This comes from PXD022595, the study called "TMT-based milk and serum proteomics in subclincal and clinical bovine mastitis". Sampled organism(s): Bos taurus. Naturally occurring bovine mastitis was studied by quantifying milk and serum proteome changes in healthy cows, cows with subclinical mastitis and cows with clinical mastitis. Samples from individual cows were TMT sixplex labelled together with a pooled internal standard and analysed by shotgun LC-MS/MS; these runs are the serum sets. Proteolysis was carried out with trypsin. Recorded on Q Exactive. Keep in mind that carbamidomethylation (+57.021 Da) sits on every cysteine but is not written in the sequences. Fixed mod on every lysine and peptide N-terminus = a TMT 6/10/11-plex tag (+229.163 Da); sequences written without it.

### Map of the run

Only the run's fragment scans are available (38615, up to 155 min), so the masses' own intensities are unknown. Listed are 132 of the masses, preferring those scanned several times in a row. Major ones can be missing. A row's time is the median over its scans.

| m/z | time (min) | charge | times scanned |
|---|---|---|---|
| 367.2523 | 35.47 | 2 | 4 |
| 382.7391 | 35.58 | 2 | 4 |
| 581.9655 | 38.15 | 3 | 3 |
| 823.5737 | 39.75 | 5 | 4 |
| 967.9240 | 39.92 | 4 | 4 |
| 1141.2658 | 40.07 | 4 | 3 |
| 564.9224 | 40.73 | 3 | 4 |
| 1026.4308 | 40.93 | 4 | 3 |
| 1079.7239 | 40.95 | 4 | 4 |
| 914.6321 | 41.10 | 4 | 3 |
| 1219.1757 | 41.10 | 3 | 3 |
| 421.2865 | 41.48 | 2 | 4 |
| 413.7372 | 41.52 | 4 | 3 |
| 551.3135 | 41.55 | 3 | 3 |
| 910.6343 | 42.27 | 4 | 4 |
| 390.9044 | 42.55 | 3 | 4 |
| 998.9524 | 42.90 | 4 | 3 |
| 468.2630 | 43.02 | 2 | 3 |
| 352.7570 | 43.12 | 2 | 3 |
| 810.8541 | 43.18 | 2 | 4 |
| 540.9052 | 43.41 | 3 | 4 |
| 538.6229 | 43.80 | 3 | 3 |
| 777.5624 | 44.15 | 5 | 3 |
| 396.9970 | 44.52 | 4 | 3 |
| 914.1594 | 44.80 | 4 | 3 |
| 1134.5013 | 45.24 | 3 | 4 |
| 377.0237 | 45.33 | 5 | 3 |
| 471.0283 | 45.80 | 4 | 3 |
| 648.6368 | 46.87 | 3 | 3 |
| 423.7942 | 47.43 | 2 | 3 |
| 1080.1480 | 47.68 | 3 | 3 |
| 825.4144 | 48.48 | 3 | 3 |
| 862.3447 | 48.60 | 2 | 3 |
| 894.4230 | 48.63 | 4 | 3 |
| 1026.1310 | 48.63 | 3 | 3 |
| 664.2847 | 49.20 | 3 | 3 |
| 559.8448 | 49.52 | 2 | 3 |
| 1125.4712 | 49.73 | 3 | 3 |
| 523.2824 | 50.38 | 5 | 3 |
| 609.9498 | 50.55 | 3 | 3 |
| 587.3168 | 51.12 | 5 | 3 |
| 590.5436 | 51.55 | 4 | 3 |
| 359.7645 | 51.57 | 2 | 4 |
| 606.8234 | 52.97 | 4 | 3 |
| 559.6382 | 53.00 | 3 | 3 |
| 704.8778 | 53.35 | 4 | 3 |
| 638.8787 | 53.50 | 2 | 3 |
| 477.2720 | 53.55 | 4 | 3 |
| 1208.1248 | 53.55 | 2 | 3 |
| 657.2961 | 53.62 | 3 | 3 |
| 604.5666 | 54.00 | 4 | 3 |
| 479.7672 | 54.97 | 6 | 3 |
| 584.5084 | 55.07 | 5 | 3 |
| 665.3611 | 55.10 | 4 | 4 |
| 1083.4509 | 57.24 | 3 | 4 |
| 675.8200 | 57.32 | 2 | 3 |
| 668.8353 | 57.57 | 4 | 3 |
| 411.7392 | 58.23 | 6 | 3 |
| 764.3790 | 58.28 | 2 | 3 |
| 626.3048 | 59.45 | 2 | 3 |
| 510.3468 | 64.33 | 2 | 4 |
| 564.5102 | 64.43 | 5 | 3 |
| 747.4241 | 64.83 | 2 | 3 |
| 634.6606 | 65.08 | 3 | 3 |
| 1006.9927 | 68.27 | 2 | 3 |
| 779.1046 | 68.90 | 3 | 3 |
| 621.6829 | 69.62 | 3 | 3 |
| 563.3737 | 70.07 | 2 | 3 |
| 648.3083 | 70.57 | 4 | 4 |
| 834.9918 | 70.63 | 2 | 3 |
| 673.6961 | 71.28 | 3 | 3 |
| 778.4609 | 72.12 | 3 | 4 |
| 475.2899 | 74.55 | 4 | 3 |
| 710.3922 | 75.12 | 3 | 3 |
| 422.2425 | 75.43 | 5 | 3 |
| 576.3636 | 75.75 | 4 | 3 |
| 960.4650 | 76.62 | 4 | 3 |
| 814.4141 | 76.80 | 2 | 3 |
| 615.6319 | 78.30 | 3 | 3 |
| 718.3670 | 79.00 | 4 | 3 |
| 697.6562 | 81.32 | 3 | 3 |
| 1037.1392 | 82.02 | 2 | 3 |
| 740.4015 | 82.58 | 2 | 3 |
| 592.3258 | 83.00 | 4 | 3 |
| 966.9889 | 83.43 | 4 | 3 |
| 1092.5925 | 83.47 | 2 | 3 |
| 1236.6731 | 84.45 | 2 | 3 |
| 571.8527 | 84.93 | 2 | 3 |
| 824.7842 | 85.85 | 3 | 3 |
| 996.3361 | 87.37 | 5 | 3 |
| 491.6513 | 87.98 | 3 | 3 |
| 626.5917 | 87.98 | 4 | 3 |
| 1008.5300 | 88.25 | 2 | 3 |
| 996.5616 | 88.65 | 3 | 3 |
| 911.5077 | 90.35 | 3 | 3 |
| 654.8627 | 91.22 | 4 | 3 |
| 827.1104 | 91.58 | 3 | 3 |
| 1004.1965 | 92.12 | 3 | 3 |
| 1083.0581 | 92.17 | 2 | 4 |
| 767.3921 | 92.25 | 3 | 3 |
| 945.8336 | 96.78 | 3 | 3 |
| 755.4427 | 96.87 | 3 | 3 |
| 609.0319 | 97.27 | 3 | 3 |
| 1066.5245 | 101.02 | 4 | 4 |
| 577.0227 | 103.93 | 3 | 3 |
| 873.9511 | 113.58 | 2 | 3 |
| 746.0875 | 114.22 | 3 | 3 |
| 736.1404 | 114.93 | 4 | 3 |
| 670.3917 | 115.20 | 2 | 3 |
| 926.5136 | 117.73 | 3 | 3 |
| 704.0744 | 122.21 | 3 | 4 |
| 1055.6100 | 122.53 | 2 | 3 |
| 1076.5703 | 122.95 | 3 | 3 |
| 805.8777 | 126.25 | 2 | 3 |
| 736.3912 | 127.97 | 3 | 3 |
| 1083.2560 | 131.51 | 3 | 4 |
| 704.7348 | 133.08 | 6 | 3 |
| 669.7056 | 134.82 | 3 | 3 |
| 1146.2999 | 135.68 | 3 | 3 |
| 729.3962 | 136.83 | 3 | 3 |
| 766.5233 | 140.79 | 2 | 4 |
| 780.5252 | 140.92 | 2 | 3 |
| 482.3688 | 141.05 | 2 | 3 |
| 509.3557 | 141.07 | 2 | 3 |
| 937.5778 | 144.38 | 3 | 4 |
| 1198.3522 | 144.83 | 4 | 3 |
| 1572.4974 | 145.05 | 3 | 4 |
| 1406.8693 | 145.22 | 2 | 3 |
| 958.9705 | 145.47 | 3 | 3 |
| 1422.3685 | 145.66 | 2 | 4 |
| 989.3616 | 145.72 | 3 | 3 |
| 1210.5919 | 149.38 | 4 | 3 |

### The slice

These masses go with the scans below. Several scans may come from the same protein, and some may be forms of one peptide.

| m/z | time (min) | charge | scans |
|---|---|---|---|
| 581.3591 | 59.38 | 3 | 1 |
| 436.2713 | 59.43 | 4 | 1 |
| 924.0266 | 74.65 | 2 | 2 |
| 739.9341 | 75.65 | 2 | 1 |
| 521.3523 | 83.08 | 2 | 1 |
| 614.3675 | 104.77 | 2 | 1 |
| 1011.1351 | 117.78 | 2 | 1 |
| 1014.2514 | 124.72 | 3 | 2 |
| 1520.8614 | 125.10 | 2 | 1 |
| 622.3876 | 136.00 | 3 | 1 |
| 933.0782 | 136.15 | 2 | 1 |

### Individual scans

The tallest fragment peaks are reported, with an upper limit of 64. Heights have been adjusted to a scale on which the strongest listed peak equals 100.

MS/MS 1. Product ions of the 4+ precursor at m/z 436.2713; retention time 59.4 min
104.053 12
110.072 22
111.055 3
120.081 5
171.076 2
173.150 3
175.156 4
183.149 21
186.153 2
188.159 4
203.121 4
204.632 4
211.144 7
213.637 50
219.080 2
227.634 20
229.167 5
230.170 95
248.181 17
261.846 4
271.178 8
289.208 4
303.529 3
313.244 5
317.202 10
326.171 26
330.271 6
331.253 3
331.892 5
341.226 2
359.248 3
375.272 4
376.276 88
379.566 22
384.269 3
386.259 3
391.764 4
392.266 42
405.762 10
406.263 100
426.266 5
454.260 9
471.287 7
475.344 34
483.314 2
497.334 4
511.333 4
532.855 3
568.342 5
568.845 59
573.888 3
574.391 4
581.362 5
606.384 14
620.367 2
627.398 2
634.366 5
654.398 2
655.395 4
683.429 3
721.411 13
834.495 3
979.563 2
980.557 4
Assignments: imm(M) 104.05; imm(H) 110.07; internal PL-CO 183.15; internal PL 211.14; b2^2 227.63; tag ion 230.17; b3^3 271.18; a1 289.21; b4^3 303.53; b1 317.20; internal PLD 326.17; b5^3 341.23; y1-NH3 359.25; y1 376.28; b6^3 379.57; b3^2 406.26; a2 426.27; b2 454.26; y2 475.34; b5^2 511.33; b6^2 568.85; precursor^3 581.36; y3 606.38; b7^2 634.37; internal KPLD 683.43; y4 721.41; y5 834.50
Possible identities:
#1 SHKPLDMVK (prob. 99%)

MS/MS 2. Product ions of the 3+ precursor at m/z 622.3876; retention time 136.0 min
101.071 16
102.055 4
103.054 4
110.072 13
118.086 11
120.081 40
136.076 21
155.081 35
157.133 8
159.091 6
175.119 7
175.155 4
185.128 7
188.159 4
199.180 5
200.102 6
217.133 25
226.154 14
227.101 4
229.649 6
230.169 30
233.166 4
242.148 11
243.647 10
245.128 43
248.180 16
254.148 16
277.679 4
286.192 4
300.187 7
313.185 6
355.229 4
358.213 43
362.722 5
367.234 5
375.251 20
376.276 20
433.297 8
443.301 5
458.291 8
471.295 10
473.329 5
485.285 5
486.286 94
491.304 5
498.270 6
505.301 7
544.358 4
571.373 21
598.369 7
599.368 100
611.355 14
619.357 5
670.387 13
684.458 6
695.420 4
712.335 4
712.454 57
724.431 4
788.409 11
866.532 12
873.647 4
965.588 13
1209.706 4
Assignments: imm(Q) 101.07; y1 118.09; imm(F) 120.08; tag ion 230.17; internal PGV 254.15; internal LQA 313.19; internal PFL 358.21; internal IPGV 367.23; a2 458.29; internal PFLL 471.30; b2 486.29; internal PGVPF 498.27; a3 571.37; b3 599.37; internal PGVPFL 611.36; internal PFLLQA 670.39; a4 684.46; b4-NH3 695.42; b4 712.45; b6 866.53; b7 965.59; b9 1209.71
Possible identities:
#1 QQLIPGVPFLLQALV (prob. 99%)

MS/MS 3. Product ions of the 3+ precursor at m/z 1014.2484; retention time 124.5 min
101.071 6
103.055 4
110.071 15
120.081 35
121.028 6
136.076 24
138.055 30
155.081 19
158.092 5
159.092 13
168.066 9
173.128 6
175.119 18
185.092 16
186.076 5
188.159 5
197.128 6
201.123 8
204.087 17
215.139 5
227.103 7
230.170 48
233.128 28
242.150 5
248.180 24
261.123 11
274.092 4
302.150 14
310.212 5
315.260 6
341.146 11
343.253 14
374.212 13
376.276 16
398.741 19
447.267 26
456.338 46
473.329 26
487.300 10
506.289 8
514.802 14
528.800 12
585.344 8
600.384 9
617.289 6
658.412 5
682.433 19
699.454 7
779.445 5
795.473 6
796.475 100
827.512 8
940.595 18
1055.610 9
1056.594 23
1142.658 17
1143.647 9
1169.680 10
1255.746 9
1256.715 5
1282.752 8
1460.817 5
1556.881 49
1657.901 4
Assignments: imm(Q) 101.07; imm(F) 120.08; imm(Y) 136.08; internal PG 155.08; y1-NH3 158.09; internal LS-CO 173.13; y1 175.12; internal LT-H2O 197.13; internal LS 201.12; internal LT 215.14; internal PE 227.10; tag ion 230.17; internal PY-CO 233.13; internal IQ 242.15; internal PY 261.12; internal PGF 302.15; a1 315.26; internal PEN 341.15; b1 343.25; y3 374.21; b2 456.34; y4 487.30; y5 600.38; internal PGFLSD 617.29; b4 682.43; y6 699.45; b5-NH3 779.45; b5 796.48; y7 827.51; y8 940.60; y9 1055.61; b7 1056.59; y10 1142.66; b8 1169.68; y11 1255.75; b9 1282.75; y14 1556.88
Possible identities:
#1 IIPENPYILTTPGFLSDIQVIIQAR (prob. 99%)

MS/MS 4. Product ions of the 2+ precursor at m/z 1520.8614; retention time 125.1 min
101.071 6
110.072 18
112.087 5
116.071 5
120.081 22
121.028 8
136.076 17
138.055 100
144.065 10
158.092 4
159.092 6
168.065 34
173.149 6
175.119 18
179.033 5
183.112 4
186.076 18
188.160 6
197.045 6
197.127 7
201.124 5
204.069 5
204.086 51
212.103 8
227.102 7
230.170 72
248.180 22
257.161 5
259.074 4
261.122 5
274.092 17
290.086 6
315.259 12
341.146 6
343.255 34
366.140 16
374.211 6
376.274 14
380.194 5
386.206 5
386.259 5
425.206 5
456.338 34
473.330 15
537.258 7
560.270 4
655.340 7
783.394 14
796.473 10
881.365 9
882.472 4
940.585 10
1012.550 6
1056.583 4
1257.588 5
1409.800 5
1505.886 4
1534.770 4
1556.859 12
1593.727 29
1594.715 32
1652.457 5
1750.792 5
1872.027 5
The same neutral mass as scan 3, at another charge. Shared peaks include scan 3's b1, b2, b5, b7, y1, y3, y8 and y14.
Assignments: imm(Q) 101.07; imm(R-NH3) 112.09; imm(F) 120.08; imm(Y) 136.08; y1-NH3 158.09; y1 175.12; tag ion 230.17; a1 315.26; b1 343.26; y3 374.21; b2 456.34; b5 796.47; y8 940.59; b7 1056.58; y14 1556.86; y17 1872.03
Possible identities:
#1 IIPENPYILTTPGFLSDIQVIIQAR (prob. 90%)

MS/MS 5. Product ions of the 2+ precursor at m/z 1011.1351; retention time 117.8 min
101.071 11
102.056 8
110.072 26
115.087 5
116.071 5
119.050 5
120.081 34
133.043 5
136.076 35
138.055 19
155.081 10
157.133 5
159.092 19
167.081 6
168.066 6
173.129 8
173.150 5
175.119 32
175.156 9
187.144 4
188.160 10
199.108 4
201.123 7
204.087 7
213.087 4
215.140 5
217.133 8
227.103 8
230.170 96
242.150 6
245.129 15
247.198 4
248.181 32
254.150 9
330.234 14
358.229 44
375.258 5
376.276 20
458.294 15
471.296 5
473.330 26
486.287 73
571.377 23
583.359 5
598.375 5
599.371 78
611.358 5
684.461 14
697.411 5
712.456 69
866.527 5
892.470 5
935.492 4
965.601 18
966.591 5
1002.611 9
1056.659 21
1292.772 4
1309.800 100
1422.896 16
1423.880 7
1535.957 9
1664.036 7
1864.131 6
Against scan 2, this peptide measures about 156.11 Da heavier. Shared peaks include scan 2's b2, b3, b4, b6 and b7.
Assignments: imm(Q) 101.07; imm(F) 120.08; internal PG 155.08; y1 175.12; internal PF-CO 217.13; tag ion 230.17; internal QL 242.15; internal PF 245.13; internal PGV 254.15; a1 330.23; b1 358.23; a2 458.29; internal PFLL 471.30; b2 486.29; a3 571.38; b3 599.37; internal PGVPFL 611.36; a4 684.46; b4 712.46; b6 866.53; b7 965.60; precursor-NH3^2 1002.61; y9 1056.66; y12-NH3 1292.77; y12 1309.80; y13 1422.90; y14 1535.96; y15 1664.04
Possible identities:
#1 QQLIPGVPFLLQALVR (prob. 90%)

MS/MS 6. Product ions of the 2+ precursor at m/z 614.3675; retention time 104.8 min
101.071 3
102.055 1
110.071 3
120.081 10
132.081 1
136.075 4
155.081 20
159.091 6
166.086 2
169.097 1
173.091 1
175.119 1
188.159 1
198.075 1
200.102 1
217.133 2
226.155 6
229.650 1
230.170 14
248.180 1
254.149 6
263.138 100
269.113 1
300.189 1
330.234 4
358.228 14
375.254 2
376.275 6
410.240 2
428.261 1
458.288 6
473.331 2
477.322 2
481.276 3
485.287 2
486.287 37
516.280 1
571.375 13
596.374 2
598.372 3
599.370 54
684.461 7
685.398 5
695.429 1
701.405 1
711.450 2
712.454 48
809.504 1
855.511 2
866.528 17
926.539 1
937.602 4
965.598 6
Against scan 2, this peptide measures about 637.42 Da lighter. The peaks in common include scan 2's b2, b3, b4, b6 and b7.
Assignments: imm(Q) 101.07; imm(F) 120.08; internal PG 155.08; y1 166.09; tag ion 230.17; internal PGV 254.15; y2 263.14; a1 330.23; b1 358.23; a2 458.29; b2 486.29; y5 516.28; a3 571.38; b3 599.37; a4 684.46; b4-NH3 695.43; b4 712.45; b5 809.50; b6 866.53; a7 937.60; b7 965.60
Possible identities:
#1 QQLIPGVPF (prob. 99%)

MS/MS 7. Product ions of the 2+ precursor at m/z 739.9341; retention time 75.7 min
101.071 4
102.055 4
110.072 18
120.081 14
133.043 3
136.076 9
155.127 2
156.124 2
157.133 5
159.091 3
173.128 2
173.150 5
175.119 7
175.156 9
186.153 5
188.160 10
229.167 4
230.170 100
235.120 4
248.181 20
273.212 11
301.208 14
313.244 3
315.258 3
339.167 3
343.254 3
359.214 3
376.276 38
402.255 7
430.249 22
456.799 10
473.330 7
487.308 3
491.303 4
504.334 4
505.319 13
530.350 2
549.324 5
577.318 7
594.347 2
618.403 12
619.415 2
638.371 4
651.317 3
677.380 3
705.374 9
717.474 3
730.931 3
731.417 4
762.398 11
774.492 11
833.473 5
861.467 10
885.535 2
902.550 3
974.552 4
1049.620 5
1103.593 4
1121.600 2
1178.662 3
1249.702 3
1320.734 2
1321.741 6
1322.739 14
Assignments: imm(Q) 101.07; imm(E) 102.06; imm(F) 120.08; tag ion 230.17; a1 273.21; b1 301.21; y1 376.28; a2 402.26; b2 430.25; y2-H2O 487.31; y2 505.32; a3 549.32; b3 577.32; y3 618.40; a4 677.38; b4 705.37; y4 717.47; precursor-H2O^2 730.93; precursor-NH3^2 731.42; b5 762.40; y5 774.49; a6 833.47; b6 861.47; y6 902.55; b7 974.55; y7 1049.62; b8 1103.59; y8 1178.66
Possible identities:
#1 AEFQGVLEK (prob. 99%)

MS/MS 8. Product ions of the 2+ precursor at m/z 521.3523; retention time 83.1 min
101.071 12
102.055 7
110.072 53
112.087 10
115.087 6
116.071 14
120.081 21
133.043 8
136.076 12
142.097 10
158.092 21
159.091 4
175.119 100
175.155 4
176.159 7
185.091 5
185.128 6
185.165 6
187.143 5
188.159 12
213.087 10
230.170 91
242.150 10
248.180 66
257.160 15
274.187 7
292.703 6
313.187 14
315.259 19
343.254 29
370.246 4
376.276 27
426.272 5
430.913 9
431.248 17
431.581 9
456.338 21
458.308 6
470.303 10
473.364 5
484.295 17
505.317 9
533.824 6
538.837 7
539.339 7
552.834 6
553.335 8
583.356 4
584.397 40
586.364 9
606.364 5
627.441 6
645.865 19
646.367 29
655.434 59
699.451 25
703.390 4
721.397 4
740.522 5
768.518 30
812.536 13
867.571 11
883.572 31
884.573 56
Assignments: imm(Q) 101.07; imm(R-NH3) 112.09; y1-NH3 158.09; y1 175.12; tag ion 230.17; y2-NH3 257.16; y2 274.19; internal LQA 313.19; a1 315.26; b1 343.25; y3-NH3 370.25; internal LQAL 426.27; b2 456.34; y4 458.31; b3 584.40; y5 586.36; a4 627.44; b4 655.43; y6 699.45; a5 740.52; b5 768.52
Possible identities:
#1 LLQALVR (prob. 99%)

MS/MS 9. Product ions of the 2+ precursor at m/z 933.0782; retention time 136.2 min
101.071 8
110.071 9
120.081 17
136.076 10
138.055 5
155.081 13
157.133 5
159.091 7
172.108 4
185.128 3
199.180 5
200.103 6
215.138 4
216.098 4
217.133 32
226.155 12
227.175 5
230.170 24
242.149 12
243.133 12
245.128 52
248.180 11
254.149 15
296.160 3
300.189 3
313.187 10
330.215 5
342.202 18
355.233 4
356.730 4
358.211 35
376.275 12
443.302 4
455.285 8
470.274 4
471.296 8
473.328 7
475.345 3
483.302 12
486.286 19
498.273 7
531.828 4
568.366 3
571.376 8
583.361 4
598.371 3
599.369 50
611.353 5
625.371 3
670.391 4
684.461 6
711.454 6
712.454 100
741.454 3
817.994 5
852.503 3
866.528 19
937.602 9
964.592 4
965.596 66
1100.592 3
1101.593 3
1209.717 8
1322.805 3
Same neutral mass as scan 2, in a different charge state and at about the same time. The peaks in common include that scan's b2, b3, b4, b6, b7 and b9.
Assignments: imm(Q) 101.07; imm(F) 120.08; tag ion 230.17; internal PGV 254.15; internal LQA 313.19; internal QLI 355.23; internal PFL 358.21; internal PFLL 471.30; b2 486.29; internal PGVPF 498.27; a3 571.38; b3 599.37; internal PGVPFL 611.35; internal PFLLQA 670.39; a4 684.46; b4 712.45; b6 866.53; a7 937.60; b7 965.60; b9 1209.72; b10 1322.81
Possible identities:
#1 QQLIPGVPFLLQALV (prob. 99%)

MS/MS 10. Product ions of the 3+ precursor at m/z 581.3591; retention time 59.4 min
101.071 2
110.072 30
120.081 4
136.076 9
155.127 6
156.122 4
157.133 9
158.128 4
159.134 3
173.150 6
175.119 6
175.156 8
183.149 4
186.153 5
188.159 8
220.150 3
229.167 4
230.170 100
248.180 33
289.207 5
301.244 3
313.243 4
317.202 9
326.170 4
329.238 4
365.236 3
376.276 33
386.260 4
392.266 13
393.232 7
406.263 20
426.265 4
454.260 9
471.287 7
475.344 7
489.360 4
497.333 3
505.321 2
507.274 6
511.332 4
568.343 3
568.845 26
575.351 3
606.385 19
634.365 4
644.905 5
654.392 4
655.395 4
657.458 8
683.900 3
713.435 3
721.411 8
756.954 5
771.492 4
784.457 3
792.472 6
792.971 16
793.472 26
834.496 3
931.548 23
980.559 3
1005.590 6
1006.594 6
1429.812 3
Same neutral mass as scan 1, in a different charge state and at about the same time. Recurring here: that scan's b5^2, b6^2, b7^2, y1, y2, y3, y4 and y5.
Assignments: imm(H) 110.07; tag ion 230.17; a1 289.21; b1 317.20; internal PLD 326.17; y1 376.28; b3^2 406.26; a2 426.27; b2 454.26; y2 475.34; b5^2 511.33; b6^2 568.85; precursor-H2O^3 575.35; y3 606.39; b7^2 634.37; y7^2 644.91; b8^2 683.90; y8^2 713.44; y4 721.41; y5 834.50; y6 931.55
Possible identities:
#1 SHKPLDMVK (prob. 99%)

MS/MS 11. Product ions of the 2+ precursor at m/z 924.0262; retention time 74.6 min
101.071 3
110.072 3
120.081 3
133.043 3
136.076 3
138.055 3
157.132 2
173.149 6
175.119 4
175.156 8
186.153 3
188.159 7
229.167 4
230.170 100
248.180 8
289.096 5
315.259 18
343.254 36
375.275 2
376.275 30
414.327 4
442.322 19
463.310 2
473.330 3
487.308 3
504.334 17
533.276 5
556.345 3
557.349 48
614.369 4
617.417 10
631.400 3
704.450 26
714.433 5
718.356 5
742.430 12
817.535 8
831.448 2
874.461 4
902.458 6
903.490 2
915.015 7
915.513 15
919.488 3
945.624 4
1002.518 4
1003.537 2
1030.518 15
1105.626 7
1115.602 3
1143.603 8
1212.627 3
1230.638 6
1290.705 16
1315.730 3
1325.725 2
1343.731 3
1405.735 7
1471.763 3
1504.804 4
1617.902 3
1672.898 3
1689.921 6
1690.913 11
Assignments: imm(Q) 101.07; imm(C(cam)) 133.04; tag ion 230.17; internal QC 289.10; a1 315.26; b1 343.25; y1 376.28; a2 414.33; b2 442.32; y2-NH3 487.31; y2 504.33; b3 557.35; b4 614.37; y3 617.42; y4 704.45; a5 714.43; b5 742.43; y5 817.54; a6 874.46; b6 902.46; precursor-H2O^2 915.02; precursor-NH3^2 915.51; a7 1002.52; b7 1030.52; y7 1105.63; a8 1115.60; b8 1143.60; b9-H2O 1212.63; b9 1230.64; y9 1290.71; a10 1315.73; b10 1343.73; y10 1405.74; b11 1471.76; y11 1504.80
Possible identities:
#1 LVDGQCQISLQK (prob. 99%)

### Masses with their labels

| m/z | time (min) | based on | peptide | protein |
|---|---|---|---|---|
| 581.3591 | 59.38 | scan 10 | SHKPLDMVK | C4 |
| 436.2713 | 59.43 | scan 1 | SHKPLDMVK | C4 |
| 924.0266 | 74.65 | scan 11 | LVDGQCQISLQK | C4 |
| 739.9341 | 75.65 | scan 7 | AEFQGVLEK | C4 |
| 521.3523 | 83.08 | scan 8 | LLQALVR | C4 |
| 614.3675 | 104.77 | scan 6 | QQLIPGVPF | C4 |
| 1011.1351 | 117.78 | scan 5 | QQLIPGVPFLLQALVR | C4 |
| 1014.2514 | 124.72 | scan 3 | IIPENPYILTTPGFLSDIQVIIQAR | C4 |
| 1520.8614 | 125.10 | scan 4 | IIPENPYILTTPGFLSDIQVIIQAR | C4 |
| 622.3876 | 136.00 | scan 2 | QQLIPGVPFLLQALV | C4 |
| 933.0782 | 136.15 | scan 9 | QQLIPGVPFLLQALV | C4 |

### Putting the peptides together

- Scans 1, 2, 3, 4, 5, 6, 7, 8, 9, 10 and 11: 8 peptides of Complement C4 (C4, P01030). These scans cover residues 244-268, 304-324, 375-390 and 613-621 of its 1741 residues.